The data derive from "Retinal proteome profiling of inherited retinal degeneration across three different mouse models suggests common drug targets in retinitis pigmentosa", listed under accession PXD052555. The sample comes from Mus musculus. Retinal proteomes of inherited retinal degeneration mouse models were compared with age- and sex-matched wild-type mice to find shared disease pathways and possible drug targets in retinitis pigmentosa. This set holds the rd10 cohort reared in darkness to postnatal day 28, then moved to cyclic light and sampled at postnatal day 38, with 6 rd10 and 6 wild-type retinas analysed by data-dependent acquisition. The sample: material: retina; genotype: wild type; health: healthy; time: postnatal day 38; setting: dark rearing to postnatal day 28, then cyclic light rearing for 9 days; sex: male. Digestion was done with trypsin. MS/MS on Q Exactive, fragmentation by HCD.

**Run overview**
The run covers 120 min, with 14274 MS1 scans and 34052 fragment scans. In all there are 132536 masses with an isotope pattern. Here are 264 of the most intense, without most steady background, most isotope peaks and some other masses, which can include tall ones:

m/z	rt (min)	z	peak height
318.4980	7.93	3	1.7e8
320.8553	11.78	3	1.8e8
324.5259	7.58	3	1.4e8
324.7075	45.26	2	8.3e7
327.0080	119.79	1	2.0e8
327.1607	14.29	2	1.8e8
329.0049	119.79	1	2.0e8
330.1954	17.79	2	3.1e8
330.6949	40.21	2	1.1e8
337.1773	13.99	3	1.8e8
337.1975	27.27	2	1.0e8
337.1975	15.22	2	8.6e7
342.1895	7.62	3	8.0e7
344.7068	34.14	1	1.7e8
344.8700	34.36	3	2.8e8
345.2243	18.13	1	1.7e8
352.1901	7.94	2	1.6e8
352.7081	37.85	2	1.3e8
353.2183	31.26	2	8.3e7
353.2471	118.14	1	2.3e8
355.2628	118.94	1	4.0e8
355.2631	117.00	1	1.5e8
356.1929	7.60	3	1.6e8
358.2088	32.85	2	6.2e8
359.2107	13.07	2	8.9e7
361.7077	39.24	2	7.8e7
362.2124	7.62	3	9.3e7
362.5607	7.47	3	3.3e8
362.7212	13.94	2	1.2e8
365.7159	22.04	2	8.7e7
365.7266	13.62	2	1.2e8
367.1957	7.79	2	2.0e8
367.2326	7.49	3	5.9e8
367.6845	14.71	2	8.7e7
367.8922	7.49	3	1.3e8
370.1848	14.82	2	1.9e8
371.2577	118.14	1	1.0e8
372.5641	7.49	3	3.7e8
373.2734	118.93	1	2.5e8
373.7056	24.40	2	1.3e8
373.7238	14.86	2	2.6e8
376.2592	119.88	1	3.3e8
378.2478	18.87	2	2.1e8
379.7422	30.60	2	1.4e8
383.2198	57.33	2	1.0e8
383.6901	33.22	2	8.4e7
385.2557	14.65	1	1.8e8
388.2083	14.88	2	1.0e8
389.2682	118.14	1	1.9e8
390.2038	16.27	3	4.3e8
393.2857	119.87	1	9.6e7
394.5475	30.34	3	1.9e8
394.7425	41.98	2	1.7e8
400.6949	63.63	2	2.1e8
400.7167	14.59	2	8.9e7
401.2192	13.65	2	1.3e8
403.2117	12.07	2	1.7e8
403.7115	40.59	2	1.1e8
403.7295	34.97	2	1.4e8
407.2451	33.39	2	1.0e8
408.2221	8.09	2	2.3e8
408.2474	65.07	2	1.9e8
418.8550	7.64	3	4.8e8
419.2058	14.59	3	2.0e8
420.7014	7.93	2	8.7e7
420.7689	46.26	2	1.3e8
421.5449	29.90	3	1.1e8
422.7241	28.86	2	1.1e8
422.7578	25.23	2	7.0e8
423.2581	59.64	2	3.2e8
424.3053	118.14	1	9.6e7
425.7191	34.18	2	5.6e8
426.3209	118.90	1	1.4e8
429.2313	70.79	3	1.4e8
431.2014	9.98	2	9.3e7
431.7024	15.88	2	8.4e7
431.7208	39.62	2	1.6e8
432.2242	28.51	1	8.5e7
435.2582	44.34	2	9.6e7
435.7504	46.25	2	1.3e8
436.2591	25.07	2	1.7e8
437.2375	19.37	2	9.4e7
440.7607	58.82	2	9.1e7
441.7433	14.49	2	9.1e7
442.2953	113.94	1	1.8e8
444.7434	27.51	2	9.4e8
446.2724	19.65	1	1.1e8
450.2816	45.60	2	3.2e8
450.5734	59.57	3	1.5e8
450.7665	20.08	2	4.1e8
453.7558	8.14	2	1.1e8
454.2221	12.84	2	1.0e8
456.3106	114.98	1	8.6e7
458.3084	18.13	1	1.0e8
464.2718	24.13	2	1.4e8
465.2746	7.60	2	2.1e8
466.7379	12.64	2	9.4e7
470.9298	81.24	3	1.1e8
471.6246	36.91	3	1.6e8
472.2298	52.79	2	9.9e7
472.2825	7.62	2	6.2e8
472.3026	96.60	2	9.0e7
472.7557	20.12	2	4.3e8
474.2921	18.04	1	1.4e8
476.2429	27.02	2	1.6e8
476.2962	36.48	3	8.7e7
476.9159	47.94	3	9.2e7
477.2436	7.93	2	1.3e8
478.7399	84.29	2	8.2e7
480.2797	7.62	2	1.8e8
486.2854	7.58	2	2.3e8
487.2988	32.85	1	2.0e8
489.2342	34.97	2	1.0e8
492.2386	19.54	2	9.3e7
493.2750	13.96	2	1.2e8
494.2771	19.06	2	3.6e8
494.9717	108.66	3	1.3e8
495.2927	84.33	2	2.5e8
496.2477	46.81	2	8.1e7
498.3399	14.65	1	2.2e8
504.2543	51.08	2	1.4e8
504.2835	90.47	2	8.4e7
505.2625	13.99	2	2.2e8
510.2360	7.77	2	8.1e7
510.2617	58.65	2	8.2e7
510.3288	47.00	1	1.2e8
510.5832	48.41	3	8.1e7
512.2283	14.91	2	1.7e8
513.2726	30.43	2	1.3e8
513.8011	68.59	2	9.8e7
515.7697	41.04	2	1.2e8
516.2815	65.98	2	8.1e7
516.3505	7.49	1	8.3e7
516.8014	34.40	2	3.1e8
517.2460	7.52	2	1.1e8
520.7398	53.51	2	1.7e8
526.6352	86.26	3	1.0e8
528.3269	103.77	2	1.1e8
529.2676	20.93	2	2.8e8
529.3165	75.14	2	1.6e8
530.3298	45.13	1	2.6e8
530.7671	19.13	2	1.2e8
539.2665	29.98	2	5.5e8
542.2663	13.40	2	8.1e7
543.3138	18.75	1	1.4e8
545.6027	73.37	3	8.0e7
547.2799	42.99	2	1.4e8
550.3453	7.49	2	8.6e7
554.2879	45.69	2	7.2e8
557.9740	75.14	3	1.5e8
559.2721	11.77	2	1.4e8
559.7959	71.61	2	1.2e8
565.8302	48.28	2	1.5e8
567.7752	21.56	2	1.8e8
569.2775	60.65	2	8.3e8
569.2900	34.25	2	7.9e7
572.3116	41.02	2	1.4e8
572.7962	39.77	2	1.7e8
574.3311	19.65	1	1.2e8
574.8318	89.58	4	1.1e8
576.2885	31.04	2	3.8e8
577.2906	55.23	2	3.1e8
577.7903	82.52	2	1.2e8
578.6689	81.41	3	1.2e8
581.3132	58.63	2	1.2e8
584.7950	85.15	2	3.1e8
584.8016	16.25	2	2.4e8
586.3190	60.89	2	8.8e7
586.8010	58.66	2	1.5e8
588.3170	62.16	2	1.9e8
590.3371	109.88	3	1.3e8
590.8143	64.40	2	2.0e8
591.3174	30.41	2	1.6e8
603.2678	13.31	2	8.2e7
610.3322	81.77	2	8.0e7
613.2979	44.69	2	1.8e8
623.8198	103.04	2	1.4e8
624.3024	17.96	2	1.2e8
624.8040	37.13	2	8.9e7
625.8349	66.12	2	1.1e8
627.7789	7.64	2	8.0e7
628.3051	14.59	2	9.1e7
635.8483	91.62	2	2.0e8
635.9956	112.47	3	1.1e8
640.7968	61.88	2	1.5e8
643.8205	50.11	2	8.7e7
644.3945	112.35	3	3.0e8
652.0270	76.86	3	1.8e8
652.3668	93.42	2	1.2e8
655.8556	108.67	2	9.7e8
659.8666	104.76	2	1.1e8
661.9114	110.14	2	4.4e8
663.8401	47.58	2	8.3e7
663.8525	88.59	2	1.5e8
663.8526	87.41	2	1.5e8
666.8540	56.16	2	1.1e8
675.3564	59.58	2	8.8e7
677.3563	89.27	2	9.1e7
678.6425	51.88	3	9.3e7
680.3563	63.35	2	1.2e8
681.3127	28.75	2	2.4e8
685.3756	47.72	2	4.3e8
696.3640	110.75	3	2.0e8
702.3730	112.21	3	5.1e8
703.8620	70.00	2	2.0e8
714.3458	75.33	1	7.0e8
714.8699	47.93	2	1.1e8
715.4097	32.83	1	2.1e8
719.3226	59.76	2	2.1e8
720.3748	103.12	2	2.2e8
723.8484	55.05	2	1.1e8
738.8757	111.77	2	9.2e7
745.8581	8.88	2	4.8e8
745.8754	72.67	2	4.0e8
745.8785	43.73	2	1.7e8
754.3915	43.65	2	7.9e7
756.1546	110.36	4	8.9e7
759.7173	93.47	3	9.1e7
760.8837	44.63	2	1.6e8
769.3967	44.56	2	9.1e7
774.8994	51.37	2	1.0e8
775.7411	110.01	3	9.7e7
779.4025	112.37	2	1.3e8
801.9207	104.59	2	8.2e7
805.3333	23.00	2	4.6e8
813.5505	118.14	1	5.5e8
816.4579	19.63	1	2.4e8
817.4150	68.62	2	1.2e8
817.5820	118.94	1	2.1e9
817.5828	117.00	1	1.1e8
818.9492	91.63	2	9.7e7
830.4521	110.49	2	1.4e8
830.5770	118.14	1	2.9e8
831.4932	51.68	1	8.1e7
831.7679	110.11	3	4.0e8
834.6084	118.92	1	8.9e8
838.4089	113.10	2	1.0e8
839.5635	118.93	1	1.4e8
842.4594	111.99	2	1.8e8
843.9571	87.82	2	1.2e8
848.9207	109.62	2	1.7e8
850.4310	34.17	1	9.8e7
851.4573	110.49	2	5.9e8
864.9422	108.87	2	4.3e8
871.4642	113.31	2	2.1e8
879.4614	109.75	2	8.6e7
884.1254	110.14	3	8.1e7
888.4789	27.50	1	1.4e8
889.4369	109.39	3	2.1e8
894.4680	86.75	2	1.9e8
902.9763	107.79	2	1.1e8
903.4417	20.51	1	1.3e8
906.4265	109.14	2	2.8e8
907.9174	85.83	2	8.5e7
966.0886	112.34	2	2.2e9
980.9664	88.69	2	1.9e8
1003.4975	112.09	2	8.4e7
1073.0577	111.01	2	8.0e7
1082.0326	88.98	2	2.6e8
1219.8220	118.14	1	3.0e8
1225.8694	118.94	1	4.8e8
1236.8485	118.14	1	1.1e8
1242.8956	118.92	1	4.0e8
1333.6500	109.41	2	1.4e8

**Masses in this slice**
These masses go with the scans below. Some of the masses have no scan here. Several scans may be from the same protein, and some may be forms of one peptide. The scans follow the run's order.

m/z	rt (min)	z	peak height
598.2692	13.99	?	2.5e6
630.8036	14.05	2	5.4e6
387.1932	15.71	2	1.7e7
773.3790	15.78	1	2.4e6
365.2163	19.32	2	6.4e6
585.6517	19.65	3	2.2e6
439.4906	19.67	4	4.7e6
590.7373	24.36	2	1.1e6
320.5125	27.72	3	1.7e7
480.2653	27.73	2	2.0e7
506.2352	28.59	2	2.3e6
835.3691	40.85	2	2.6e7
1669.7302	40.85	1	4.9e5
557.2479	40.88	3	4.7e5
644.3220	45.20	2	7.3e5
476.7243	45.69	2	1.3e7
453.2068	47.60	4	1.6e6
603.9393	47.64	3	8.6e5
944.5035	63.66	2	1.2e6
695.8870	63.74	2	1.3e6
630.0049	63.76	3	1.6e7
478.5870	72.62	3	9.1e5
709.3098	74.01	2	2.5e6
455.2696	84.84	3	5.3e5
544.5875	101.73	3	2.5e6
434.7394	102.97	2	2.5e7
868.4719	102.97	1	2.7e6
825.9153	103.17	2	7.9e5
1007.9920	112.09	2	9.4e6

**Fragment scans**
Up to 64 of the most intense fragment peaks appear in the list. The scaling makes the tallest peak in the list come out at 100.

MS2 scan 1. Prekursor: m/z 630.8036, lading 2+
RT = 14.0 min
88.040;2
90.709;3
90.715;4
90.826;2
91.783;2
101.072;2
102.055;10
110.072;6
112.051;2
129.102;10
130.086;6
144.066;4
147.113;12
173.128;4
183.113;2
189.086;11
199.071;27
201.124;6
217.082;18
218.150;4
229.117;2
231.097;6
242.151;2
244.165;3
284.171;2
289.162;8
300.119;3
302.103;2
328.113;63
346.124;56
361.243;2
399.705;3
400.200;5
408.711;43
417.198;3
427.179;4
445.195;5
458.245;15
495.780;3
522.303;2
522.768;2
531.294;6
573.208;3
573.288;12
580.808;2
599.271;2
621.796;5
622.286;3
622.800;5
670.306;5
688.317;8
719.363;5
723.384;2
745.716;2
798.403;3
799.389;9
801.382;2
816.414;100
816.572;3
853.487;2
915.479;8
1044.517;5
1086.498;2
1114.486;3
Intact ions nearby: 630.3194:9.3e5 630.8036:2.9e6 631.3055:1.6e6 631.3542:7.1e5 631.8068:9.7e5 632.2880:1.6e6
Peptide call: DTEVPGRC(+57.02)QAK
Match probability: 0.99
Peak labels:
ion	m/z
y7+	816.41
b3-H2O+	328.11
b3+	346.12
y7++	408.71
b2-H2O+	199.07
b2+	217.08
y8++	458.25
y1+	147.11
y10++	573.29
a2+	189.09
Imm-E	102.06
y1-H2O+	129.10
y7-NH3+	799.39
y8+	915.48
y1-NH3+	130.09
TE internal	231.10
y2-NH3+	201.12
y9+	1044.52
b4+	445.20
y6+	719.36
y7-NH3++	400.20
PGRC(+57.02)QA internal	670.31
p-H2O++	621.80
y2+	218.15
b4-H2O+	427.18
a4+	417.20
b10+	1114.49
p-NH3++	622.29
a10+	1086.50
y9++	522.77
b6+	599.27
EV internal	229.12
Imm-Q	101.07
a1+	88.04

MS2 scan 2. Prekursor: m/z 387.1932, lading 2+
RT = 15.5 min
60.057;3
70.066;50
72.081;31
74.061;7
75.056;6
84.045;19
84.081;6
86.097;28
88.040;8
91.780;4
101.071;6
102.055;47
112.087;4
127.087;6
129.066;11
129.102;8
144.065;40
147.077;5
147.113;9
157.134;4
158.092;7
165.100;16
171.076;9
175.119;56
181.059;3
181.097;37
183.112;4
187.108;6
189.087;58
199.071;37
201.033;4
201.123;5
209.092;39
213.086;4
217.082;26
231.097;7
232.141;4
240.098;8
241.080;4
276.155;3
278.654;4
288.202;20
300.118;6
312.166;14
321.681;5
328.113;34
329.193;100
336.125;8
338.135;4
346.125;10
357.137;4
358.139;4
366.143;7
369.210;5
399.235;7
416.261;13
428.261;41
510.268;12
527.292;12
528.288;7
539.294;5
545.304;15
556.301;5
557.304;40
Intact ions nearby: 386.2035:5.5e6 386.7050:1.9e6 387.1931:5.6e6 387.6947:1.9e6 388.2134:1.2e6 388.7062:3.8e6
Relative to scan 1, the neutral mass is about 487.22 Da lighter. The peaks in common include that scan's b2+ and b3+. Shifted by that mass: scan 1's y6+ to 232.14 (y2+ here), y7+ to 329.19 (y3+ here), y8+ to 428.26 (y4+ here), y9+ to 557.30 (y5+ here).
Peptide call: DTEVPGR
Match probability: 0.99
Peak labels:
ion	m/z
y3+	329.19
a2+	189.09
y1+	175.12
Imm-P	70.07
Imm-E	102.06
y4+	428.26
y5+	557.30
b2-H2O+	199.07
b3-H2O+	328.11
Imm-V	72.08
b2+	217.08
Imm-E-H2O	84.05
y3-NH3+	312.17
b3+	346.13
a1+	88.04
Imm-T	74.06
TE internal	231.10
y1-NH3+	158.09
y5-H2O+	539.29
TE-H2O internal	213.09
Imm-R-NH3	112.09
y2+	232.14

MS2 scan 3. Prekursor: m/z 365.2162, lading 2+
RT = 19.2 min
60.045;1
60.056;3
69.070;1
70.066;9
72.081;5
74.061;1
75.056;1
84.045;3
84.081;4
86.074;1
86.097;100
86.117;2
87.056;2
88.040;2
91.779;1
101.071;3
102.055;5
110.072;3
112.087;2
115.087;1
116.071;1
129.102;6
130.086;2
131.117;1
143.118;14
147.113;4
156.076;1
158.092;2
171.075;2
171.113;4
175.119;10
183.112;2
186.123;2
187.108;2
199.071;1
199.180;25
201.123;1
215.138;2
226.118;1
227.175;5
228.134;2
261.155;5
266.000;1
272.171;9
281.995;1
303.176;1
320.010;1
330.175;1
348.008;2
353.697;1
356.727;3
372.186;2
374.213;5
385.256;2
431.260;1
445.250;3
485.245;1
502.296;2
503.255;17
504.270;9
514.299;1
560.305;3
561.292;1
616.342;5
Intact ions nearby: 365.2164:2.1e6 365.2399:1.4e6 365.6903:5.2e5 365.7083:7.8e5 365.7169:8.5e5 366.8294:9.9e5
Peptide call: LLEAAGR
Match probability: 0.95
Peak labels:
ion	m/z
Imm-L/I	86.10
a2+	199.18
y5+	503.26
y1+	175.12
b2+	227.18
y4+	374.21
Imm-E	102.06
y6+	616.34
Imm-E-H2O	84.05
y1-NH3+	158.09
Imm-R-NH3	112.09
y5-H2O+	485.25
y3+	303.18

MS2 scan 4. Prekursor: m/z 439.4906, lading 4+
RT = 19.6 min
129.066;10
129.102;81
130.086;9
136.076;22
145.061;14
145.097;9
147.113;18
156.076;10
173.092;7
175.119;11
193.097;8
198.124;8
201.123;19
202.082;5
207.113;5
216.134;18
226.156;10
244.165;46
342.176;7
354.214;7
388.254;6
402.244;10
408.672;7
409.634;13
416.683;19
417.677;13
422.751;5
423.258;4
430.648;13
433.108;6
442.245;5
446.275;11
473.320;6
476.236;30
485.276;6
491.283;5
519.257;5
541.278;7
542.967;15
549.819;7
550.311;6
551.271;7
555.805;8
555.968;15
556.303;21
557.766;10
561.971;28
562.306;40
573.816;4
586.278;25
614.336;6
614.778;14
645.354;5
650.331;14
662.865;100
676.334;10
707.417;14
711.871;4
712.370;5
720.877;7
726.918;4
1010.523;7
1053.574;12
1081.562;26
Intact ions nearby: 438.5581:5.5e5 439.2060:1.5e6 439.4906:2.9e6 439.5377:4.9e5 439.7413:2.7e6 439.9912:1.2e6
Peptide call: AGSSKPEASRPLTTGAPK
Match probability: 0.99
Peak labels:
ion	m/z
y13++	662.87
y1-H2O+	129.10
y2+	244.17
y17+++ iso1	562.31
y17+++	561.97
y6-H2O+	556.30
y1+	147.11
y16+++	542.97
y2-H2O+	226.16
b2+	129.07
y1-NH3+	130.09
y11++	549.82
b15++	720.88
y4-H2O+	354.21
y12++	614.34
y13+++	442.25
b15-NH3++	712.37
b5-H2O++	207.11
b15-H2O++	711.87
y14++	726.92

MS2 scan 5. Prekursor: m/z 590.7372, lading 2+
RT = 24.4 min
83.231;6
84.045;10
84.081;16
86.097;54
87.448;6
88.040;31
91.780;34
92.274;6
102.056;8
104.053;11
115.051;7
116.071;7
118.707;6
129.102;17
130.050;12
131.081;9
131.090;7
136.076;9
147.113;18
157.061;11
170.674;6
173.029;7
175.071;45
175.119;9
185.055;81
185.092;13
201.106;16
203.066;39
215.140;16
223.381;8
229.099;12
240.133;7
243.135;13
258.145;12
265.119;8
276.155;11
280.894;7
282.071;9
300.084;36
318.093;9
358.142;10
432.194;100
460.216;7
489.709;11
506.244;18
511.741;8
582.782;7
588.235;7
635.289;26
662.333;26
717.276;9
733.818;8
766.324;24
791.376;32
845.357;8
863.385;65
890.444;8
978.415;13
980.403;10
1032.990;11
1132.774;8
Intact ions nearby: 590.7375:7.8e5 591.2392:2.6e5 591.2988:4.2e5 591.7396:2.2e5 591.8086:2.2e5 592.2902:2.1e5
Peptide call: DSDPMETEEK
Match probability: 0.99
Peak labels:
ion	m/z
y7++	432.19
b2-H2O+	185.06
y7+	863.39
a2+	175.07
b2+	203.07
b3-H2O+	300.08
a1+	88.04
y5+	635.29
y6+	766.32
y4+	506.24
y1+	147.11
y1-H2O+	129.10
PM-CO internal	201.11
Imm-K-NH3	84.08
y8+	978.42
y2-H2O+	258.15
PM internal	229.10
Imm-M	104.05
y8++	489.71
y2+	276.16
PME internal	358.14
Imm-E-H2O	84.05
PMETEE internal	717.28
b3+	318.09
Imm-E	102.06
PMETE internal	588.24

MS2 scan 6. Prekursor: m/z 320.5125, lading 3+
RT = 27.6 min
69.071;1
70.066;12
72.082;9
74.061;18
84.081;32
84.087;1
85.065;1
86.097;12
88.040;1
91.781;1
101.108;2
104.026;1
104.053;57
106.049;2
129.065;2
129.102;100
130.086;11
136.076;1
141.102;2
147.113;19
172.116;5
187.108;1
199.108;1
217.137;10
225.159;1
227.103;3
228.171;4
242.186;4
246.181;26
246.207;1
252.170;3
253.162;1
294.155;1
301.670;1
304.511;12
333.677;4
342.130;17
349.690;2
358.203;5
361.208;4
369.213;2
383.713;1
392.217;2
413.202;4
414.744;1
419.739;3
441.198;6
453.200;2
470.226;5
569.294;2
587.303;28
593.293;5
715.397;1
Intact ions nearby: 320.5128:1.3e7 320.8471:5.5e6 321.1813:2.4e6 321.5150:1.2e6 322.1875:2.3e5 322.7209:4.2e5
Peptide call: MIKPEDVK
Match probability: 0.99
Peak labels:
ion	m/z
y1-H2O+	129.10
Imm-M	104.05
Imm-K-NH3	84.08
y5+	587.30
y2+	246.18
y1+	147.11
y1++	74.06
PED internal	342.13
Imm-P	70.07
Imm-L/I	86.10
y1-NH3+	130.09
a2+	217.14
Imm-V	72.08
PEDV internal	441.20
KPED internal	470.23
y6++	358.20
y3+	361.21
IK internal	242.19
y2-H2O+	228.17
PE internal	227.10
Imm-K	101.11
y6-NH3++	349.69
y5-H2O+	569.29
y5++	294.16
PE-CO internal	199.11
y7++	414.74
y6+	715.40
Imm-D	88.04

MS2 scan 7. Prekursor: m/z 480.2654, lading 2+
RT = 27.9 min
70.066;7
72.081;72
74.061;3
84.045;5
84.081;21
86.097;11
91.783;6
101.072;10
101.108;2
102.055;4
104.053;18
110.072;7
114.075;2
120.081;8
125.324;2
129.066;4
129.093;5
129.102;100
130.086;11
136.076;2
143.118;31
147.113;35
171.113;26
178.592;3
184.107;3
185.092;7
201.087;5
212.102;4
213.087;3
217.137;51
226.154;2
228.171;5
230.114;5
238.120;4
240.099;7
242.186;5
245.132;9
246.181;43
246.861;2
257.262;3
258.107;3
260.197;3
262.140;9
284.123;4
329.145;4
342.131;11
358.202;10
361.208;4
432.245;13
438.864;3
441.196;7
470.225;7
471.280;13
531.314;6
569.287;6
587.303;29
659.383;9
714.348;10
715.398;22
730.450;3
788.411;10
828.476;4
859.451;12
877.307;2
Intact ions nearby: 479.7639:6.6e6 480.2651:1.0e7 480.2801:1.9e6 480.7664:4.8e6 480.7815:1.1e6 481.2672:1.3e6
Same neutral mass as scan 6, in a different charge state and at about the same time. The peaks in common include scan 6's y1+, y2+, y3+, y5+, y6+ and y6++.
Peptide call: MIKPEDVK
Match probability: 0.99
Peak labels:
ion	m/z
y1-H2O+	129.10
Imm-V	72.08
a2+	217.14
y2+	246.18
y1+	147.11
y5+	587.30
y6+	715.40
Imm-K-NH3	84.08
Imm-M	104.05
PED internal	342.13
y1-NH3+	130.09
Imm-L/I	86.10
y6++	358.20
b6+	714.35
b2+	245.13
KPED internal	470.23
Imm-P	70.07
PEDV internal	441.20
y5-H2O+	569.29
Imm-E-H2O	84.05
y2-H2O+	228.17
IK internal	242.19
Imm-E	102.06
y3+	361.21
y7+	828.48
KP internal	226.15
Imm-K	101.11

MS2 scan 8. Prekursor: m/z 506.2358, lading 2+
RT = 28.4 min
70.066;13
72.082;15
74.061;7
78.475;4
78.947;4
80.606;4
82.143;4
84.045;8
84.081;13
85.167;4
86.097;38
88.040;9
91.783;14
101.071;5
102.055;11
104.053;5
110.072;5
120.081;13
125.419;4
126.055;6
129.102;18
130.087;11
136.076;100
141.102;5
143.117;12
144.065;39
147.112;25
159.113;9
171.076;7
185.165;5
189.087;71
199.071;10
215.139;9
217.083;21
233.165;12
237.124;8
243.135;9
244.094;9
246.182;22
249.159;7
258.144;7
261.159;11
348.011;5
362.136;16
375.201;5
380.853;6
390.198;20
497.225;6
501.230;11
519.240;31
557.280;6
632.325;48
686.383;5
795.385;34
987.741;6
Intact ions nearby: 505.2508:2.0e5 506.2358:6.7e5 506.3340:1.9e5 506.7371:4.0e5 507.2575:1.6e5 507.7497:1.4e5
Peptide call: DTYLENEK
Match probability: 0.99
Peak labels:
ion	m/z
Imm-Y	136.08
a2+	189.09
y5+	632.33
Imm-L/I	86.10
y6+	795.39
y4+	519.24
y1+	147.11
b2+	217.08
y3+	390.20
y1-H2O+	129.10
b3-H2O+	362.14
Imm-K-NH3	84.08
y4-H2O+	501.23
y1-NH3+	130.09
Imm-E	102.06
b2-H2O+	199.07
LE-CO internal	215.14
a1+	88.04
EN internal	244.09
LE internal	243.14
Imm-E-H2O	84.05
Imm-T	74.06
y2-H2O+	258.14
p-H2O++	497.23

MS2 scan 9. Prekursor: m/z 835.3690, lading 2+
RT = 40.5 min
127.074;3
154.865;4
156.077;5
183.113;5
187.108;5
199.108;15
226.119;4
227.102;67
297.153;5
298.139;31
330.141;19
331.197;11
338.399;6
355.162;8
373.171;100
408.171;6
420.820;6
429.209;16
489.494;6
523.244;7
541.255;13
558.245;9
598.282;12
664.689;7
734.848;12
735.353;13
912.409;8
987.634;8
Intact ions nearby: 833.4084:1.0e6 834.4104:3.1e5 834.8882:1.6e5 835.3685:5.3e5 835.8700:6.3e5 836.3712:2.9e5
Peptide call: SNQVEAEGADAGPAPEAG
Match probability: 0.90
Peak labels:
ion	m/z
y4+	373.17
PE internal	227.10
APE internal	298.14
b3+	330.14
b4+	429.21
PE-CO internal	199.11
y6+	541.26
y7+	598.28
b5+	558.25
y4-H2O+	355.16
y11+	912.41
AGPA internal	297.15
AGP internal	226.12

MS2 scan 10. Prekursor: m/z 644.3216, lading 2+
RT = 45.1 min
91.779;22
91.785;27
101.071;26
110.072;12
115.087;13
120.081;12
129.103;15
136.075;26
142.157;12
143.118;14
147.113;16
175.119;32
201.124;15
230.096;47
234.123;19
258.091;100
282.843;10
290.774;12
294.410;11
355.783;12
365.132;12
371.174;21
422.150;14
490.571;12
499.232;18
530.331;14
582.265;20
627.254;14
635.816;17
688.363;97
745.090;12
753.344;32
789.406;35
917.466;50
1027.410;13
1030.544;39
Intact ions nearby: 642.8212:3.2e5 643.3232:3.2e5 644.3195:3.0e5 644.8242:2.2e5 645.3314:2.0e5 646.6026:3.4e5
Peptide call: PC(+57.02)LQTPVTSER
Match probability: 0.99
Peak labels:
ion	m/z
b2+	258.09
y6+	688.36
y8+	917.47
a2+	230.10
y9+	1030.54
y7+	789.41
y1+	175.12
Imm-Q	101.07
b3+	371.17
b5-H2O+	582.27
b4+	499.23
VT internal	201.12

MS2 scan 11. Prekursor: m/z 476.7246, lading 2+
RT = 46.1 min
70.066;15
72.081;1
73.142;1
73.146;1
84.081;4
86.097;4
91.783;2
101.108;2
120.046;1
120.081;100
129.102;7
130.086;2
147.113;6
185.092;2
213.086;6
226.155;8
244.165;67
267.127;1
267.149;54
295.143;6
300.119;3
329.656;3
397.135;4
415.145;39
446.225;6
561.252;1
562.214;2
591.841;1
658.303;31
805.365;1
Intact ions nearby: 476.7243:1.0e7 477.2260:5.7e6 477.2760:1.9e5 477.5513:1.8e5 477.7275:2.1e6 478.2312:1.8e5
Peptide call: FFPDSDPK
Match probability: 0.99
Peak labels:
ion	m/z
Imm-F	120.08
y2+	244.17
a2+	267.15
PDSD internal	415.15
y6+	658.30
Imm-P	70.07
y2-H2O+	226.16
y1-H2O+	129.10
PD internal	213.09
y1+	147.11
y4+	446.23
b2+	295.14
Imm-K-NH3	84.08
y6++	329.66
PDS internal	300.12
PD-CO internal	185.09
Imm-K	101.11
y1-NH3+	130.09
y5+	561.25
y7+	805.37

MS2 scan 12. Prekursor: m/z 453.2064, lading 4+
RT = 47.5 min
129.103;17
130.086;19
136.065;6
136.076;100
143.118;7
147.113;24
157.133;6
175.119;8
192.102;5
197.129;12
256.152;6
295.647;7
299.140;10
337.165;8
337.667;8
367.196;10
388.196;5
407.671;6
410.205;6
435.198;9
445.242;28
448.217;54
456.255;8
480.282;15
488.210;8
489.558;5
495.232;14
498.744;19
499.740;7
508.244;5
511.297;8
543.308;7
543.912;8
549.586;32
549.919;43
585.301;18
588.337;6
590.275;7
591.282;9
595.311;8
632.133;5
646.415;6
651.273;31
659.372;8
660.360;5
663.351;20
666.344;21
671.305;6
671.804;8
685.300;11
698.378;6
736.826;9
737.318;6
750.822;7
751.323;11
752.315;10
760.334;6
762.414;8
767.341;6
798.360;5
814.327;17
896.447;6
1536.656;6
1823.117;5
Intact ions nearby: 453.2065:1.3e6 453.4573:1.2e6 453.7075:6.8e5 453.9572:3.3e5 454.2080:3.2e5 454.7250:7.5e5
Peptide call: YYRDTDTPGRC(+57.02)FMK
Match probability: 0.90
Peak labels:
ion	m/z
Imm-Y	136.08
y7++	448.22
y13+++ iso1	549.92
y13+++	549.59
y1+	147.11
y8++	498.74
y1-NH3+	130.09
y1-H2O+	129.10
b6+	814.33
y12+++	495.23
a2+	299.14
YRD internal	435.20
RDTD internal	488.21
b6++	407.67

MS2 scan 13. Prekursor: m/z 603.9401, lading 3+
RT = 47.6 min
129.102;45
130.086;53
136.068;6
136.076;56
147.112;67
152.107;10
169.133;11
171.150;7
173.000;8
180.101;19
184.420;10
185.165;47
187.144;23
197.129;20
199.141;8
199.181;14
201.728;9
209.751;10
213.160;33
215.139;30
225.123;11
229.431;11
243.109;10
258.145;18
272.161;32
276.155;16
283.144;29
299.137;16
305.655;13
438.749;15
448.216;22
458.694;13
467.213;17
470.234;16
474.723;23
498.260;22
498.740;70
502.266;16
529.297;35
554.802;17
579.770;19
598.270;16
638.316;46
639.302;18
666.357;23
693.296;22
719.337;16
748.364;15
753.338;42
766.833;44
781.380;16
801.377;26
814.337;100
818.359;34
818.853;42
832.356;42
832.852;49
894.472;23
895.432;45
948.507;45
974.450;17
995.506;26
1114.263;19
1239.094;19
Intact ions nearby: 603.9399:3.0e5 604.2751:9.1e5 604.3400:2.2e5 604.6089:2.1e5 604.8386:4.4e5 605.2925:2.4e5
Same neutral mass as scan 12, at another charge and at about the same time. Recurring here: that scan's b6+, y1+, y7++ and y8++.
Peptide call: YYRDTDTPGRC(+57.02)FMK
Match probability: 0.90
Peak labels:
ion	m/z
b6+	814.34
y8++	498.74
y1+	147.11
Imm-Y	136.08
y1-NH3+	130.09
b13++ iso1	832.85
y1-H2O+	129.10
y7+	895.43
b12++	766.83
b13++	832.36
y7++	448.22
b11++	693.30
a2+	299.14
b4+	598.27

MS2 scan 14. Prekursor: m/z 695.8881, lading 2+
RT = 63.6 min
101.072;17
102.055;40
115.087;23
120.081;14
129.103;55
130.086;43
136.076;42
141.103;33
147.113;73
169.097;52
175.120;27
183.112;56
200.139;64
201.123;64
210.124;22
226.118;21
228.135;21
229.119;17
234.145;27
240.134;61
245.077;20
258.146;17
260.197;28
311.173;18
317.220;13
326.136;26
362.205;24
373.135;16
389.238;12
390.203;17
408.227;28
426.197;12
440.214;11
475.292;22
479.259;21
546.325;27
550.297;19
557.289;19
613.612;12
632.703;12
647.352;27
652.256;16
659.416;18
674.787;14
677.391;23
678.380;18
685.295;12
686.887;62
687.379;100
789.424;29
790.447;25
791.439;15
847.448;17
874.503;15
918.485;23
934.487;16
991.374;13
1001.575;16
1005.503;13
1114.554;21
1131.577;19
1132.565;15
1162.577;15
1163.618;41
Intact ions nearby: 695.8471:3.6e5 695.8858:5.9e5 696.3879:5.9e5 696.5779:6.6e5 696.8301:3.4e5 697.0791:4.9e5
Peptide call: unassigned

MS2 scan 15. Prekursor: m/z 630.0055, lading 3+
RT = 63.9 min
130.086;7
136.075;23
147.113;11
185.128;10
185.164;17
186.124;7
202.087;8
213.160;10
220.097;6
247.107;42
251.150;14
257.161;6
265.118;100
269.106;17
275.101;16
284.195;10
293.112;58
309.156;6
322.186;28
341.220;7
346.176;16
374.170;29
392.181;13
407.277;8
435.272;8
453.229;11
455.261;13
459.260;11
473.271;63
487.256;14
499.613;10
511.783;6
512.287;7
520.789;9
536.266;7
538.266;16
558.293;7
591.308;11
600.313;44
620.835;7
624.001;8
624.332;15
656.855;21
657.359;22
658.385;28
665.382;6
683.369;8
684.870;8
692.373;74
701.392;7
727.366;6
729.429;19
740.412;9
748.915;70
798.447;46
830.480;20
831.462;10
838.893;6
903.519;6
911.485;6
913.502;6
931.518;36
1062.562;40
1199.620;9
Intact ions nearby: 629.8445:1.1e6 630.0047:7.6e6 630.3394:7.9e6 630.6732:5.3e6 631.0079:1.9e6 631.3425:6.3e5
Peptide call: EYVIALHMTTAGKPTQK
Match probability: 0.99
Peak labels:
ion	m/z
a2+	265.12
y13++	692.37
y14++	748.92
y4+	473.27
b2+	293.11
y15++	798.45
y11++	600.31
y10+	1062.56
y9+	931.52
b3-H2O+	374.17
y6+	658.39
ALH internal	322.19
Imm-Y	136.08
y12++ iso1	657.36
y12++	656.86
y7+	729.43
VI-CO internal	185.16
HM internal	269.11
b2-H2O+	275.10
p-NH3+++	624.33
b4-H2O+	487.26
LH internal	251.15
y4-H2O+	455.26
b3+	392.18
y1+	147.11
y11-H2O++	591.31
ALHM internal	453.23
VIA internal	284.20
VI internal	213.16
y14+++	499.61
IA internal	185.13
y11+	1199.62
y13-H2O++	683.37
p-H2O+++	624.00
IALH internal	435.27
y1-NH3+	130.09
GK internal	186.12
b5-H2O+	558.29
y9-H2O+	913.50
y2-H2O+	257.16

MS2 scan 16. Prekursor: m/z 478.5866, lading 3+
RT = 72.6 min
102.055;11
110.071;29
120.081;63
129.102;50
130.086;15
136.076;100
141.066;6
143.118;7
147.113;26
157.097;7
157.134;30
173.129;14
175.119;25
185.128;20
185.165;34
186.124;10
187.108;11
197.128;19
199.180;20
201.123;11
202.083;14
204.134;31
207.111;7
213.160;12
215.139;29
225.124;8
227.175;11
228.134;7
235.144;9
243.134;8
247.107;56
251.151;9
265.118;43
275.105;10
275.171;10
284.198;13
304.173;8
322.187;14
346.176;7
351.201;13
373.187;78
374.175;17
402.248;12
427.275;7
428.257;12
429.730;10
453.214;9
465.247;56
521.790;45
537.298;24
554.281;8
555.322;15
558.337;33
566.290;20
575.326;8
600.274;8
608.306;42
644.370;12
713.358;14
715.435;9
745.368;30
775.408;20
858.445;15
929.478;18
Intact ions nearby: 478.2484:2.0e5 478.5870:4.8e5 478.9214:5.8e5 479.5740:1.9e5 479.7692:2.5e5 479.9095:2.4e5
Compared with scan 15, this peptide measures about 454.26 Da lighter. The peaks in common include that scan's y1+. Moved by the same mass, divided by the ion's charge: that scan's y6+ to 204.13 (y2+ here), y7+ to 275.17 (y3+ here), y10+ to 608.31 (y6+ here), y11+ to 745.37 (y7+ here), y11++ to 373.19 (y7++ here).
Peptide call: EYVIALHMTTAGK
Match probability: 0.99
Peak labels:
ion	m/z
Imm-Y	136.08
y7++	373.19
y9++	465.25
y1-H2O+	129.10
y10++	521.79
a2+	265.12
y6+	608.31
VI-CO internal	185.17
y2+	204.13
IA-CO internal	157.13
y7+	745.37
Imm-H	110.07
y1+	147.11
IA internal	185.13
b3-H2O+	374.18
y8+	858.45
y1-NH3+	130.09
ALH internal	322.19
VIA internal	284.20
VI internal	213.16
a1+	102.06
y2-NH3+	187.11
b2-H2O+	275.11
y8++	429.73
y3+	275.17
y2-H2O+	186.12
LH internal	251.15

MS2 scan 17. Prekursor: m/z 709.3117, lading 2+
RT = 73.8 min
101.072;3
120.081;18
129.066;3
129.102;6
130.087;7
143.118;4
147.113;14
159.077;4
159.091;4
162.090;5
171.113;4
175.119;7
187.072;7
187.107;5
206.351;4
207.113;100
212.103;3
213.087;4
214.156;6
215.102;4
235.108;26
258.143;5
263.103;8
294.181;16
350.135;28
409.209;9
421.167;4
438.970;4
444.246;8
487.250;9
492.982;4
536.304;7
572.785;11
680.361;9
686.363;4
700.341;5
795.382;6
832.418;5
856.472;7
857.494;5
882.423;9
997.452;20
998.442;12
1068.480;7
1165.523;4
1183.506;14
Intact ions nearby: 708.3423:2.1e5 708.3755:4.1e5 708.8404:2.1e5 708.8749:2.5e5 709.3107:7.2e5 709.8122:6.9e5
Peptide call: SFDAN(+0.98)SDGTLDFK
Match probability: 0.99
Peak labels:
ion	m/z
a2+	207.11
b3+	350.14
b2+	235.11
y9+	997.45
Imm-F	120.08
y2+	294.18
y11+	1183.51
y1+	147.11
y8+	882.42
y6+	680.36
y3+	409.21
FD internal	263.10
y10+	1068.48
y1-NH3+	130.09
DA internal	187.07
y7+	795.38
y1-H2O+	129.10
GT internal	159.08
b4+	421.17

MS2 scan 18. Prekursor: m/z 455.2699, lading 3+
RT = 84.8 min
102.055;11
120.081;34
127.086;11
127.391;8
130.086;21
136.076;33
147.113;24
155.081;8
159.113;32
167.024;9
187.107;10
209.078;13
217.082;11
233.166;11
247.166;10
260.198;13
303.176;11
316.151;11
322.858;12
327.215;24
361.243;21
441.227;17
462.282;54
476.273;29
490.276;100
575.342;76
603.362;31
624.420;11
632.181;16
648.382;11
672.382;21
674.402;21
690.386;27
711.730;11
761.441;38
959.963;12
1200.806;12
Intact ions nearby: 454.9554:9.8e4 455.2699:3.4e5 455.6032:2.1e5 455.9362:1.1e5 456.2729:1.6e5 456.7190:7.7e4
Peptide call: RLGYISVVDTLK
Match probability: 0.99
Peak labels:
ion	m/z
b4+	490.28
y5+	575.34
a4+	462.28
y7+	761.44
Imm-Y	136.08
SV-CO internal	159.11
b5+	603.36
y4+	476.27
b6+	690.39
y1+	147.11
b3+	327.22
y6+	674.40
b6-H2O+	672.38
y1-NH3+	130.09
y3+	361.24
y2+	260.20
DT internal	217.08
VDT internal	316.15
b2-NH3++	127.09
SV internal	187.11

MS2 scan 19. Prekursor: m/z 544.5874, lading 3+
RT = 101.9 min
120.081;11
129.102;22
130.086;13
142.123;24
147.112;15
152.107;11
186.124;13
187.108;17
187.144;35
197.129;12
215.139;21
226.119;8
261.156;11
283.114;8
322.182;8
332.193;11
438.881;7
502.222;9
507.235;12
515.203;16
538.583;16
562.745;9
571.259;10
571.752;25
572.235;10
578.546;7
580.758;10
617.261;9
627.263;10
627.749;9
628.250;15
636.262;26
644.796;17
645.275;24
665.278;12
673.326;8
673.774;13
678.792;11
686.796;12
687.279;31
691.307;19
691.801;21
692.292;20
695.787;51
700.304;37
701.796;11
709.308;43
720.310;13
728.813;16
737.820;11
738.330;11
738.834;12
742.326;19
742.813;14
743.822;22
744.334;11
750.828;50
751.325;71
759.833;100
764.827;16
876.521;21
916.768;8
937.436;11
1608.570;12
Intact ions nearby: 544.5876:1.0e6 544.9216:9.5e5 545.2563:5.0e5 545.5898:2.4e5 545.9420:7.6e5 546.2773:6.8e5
Peptide call: LTEEEFIEGTLANK plus a calcium ion in place of two protons (+37.947 Da), site not determined
Match probability: 0.40
Peak labels:
ion	m/z
y13++	759.83
y13-NH3++	751.33
y13-H2O++	750.83
y12++	709.31
y12-H2O++	700.30
a2+	187.14
y1-H2O+	129.10
b2+	215.14
y11++	644.80
p-H2O+++	538.58
y1+	147.11
y1-NH3+	130.09
b2-H2O+	197.13
y2+	261.16
y3+	332.19
Imm-F	120.08

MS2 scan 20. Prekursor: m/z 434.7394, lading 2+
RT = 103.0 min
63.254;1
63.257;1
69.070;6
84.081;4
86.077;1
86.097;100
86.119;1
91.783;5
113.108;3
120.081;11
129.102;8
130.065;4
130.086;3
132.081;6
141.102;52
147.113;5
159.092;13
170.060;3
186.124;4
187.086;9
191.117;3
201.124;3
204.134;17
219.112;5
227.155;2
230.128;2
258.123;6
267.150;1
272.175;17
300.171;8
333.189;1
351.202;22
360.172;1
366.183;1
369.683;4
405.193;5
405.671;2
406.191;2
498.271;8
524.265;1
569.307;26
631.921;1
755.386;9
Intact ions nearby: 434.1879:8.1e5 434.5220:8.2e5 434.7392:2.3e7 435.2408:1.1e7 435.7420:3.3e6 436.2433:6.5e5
Peptide call: IWAFFGK
Match probability: 0.99
Peak labels:
ion	m/z
Imm-L/I	86.10
y5+	569.31
y3+	351.20
y2+	204.13
a2+	272.18
Imm-W	159.09
Imm-F	120.08
y6+	755.39
y4+	498.27
b2+	300.17
y1-H2O+	129.10
WA internal	258.12
WAF internal	405.19
y1+	147.11
AF internal	219.11
y6-NH3++	369.68
Imm-K-NH3	84.08
y2-H2O+	186.12
AF-CO internal	191.12
y1-NH3+	130.09
WA-CO internal	230.13
AFF internal	366.18

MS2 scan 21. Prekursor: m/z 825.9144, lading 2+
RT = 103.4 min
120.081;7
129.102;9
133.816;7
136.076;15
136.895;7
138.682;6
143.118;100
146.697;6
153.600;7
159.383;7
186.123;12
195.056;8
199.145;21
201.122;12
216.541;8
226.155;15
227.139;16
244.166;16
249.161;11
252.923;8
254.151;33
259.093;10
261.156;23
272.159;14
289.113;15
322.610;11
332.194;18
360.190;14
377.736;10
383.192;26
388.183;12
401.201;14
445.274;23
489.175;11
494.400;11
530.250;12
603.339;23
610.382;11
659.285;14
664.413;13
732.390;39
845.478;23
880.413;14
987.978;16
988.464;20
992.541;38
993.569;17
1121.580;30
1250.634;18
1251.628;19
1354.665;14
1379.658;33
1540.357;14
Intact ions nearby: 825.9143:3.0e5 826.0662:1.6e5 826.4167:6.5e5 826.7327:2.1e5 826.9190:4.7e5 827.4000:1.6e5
Peptide call: (+57.02)-LTEEEFIEGTLANK
Match probability: 0.70
Peak labels:
ion	m/z
a1+	143.12
y7+	732.39
y9+	992.54
b2-H2O+	254.15
y12+	1379.66
y10+	1121.58
b3-H2O+	383.19
y6+	603.34
y2+	261.16
y8+	845.48
y4+	445.27
y11+ iso1	1251.63
y3+	332.19
y11+	1250.63
a2+	244.17
b5+	659.29
b2+	272.16
b3+	401.20
b4+	530.25
EE internal	259.09
y1-H2O+	129.10
Imm-F	120.08

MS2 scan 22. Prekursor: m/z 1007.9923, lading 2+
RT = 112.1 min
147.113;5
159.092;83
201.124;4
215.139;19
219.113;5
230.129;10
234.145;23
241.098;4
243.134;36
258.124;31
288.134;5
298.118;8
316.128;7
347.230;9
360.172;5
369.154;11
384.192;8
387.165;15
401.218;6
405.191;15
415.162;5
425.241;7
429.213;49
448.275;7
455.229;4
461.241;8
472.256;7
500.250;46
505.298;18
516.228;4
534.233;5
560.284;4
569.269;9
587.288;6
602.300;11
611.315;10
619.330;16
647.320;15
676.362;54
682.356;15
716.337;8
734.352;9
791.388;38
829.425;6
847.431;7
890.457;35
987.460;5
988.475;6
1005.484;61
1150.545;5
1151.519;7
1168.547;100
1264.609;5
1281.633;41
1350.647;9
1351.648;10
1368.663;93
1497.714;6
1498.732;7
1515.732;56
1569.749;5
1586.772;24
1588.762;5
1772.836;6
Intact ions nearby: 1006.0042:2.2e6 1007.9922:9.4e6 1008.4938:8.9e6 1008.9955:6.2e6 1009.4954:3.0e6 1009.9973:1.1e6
Peptide call: LEWAFSLYDVDGNGTISK
Match probability: 0.99
Peak labels:
ion	m/z
y11+	1168.55
y13+	1368.66
Imm-W	159.09
y10+	1005.48
y14+	1515.73
y7+	676.36
b3+	429.21
b4+	500.25
y12+	1281.63
y8+	791.39
b2+	243.13
y9+	890.46
WA internal	258.12
y15+	1586.77
y2+	234.15
a2+	215.14
y5+	505.30
EWA internal	387.17
WAF internal	405.19
b5+	647.32
EWA-H2O internal	369.15
WA-CO internal	230.13
y13-NH3+	1351.65
b6+	734.35
y13-H2O+	1350.65
y3+	347.23
EW-H2O internal	298.12
b6-H2O+	716.34
EW internal	316.13
y4+	448.28
y11-NH3+	1151.52
a4+	472.26
b7+	847.43
y16+	1772.84
b7-H2O+	829.43
y14-H2O+	1497.71
a3+	401.22
y11-H2O+	1150.55
EW-CO internal	288.13
EWAF internal	534.23
y1+	147.11
y12-NH3+	1264.61
AF internal	219.11
y15-NH3+	1569.75
SL internal	201.12

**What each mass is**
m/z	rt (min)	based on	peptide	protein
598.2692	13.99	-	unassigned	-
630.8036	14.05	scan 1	DTEVPGRC(+57.02)QAK	Rom1
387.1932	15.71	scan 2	DTEVPGR	Rom1
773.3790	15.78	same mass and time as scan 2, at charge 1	DTEVPGR	Rom1
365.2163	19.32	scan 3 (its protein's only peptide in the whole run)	LLEAAGR	C2cd6 (rests on one peptide)
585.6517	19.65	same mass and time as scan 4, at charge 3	AGSSKPEASRPLTTGAPK	Ndufv3
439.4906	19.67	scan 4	AGSSKPEASRPLTTGAPK	Ndufv3
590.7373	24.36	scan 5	DSDPMETEEK	Psmd1
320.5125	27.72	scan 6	MIKPEDVK	Rcvrn
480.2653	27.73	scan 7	MIKPEDVK	Rcvrn
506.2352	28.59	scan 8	DTYLENEK	Rpn1
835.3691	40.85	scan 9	SNQVEAEGADAGPAPEAG	Prph2
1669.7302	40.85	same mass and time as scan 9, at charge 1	SNQVEAEGADAGPAPEAG	Prph2
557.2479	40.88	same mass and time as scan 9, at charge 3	SNQVEAEGADAGPAPEAG	Prph2
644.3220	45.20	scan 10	PC(+57.02)LQTPVTSER	Ank2
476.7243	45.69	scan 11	FFPDSDPK	Rcvrn
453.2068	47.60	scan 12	YYRDTDTPGRC(+57.02)FMK	Prph2
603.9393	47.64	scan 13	YYRDTDTPGRC(+57.02)FMK	Prph2
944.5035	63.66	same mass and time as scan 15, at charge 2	EYVIALHMTTAGKPTQK	Rcvrn
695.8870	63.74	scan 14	unassigned	-
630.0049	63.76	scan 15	EYVIALHMTTAGKPTQK	Rcvrn
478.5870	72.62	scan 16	EYVIALHMTTAGK	Rcvrn
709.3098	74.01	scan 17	SFDAN(+0.98)SDGTLDFK	Rcvrn
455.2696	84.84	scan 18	RLGYISVVDTLK	Ank2 (or a close relative)
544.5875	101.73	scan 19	LTEEEFIEGTLANK with a calcium ion in place of two protons (+37.947 Da); the site is not settled (only a guess)	Rcvrn, if the peptide is right
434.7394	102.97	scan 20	IWAFFGK	Rcvrn
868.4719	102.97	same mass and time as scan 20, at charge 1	IWAFFGK	Rcvrn
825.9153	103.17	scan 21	(+57.02)-LTEEEFIEGTLANK (uncertain)	Rcvrn, if the peptide is right
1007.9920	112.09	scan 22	LEWAFSLYDVDGNGTISK	Rcvrn

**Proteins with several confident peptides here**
- Scans 1 and 2: 2 peptides of Rod outer segment membrane protein 1 (Rom1, P32958). These scans cover residues 146-156 of its 351 residues.
- Scans 6, 7, 11, 15, 16, 17, 20 and 22: 7 peptides of Recoverin (Rcvrn, P34057). These scans cover residues 56-63, 72-119, 132-139 and 155-161 of its 202 residues. Scans 19 and 21 may belong here too.
- Scans 9, 12 and 13: 2 peptides of Peripherin-2 (Prph2, P15499). These scans cover residues 140-153 and 329-346 of its 346 residues.
- Scans 10 and 18: 2 peptides of Ankyrin-2 (Ank2, Q8C8R3). These scans cover residues 803-814 and 3752-3762 of its 3898 residues. 1 of the peptides could also come from a close relative.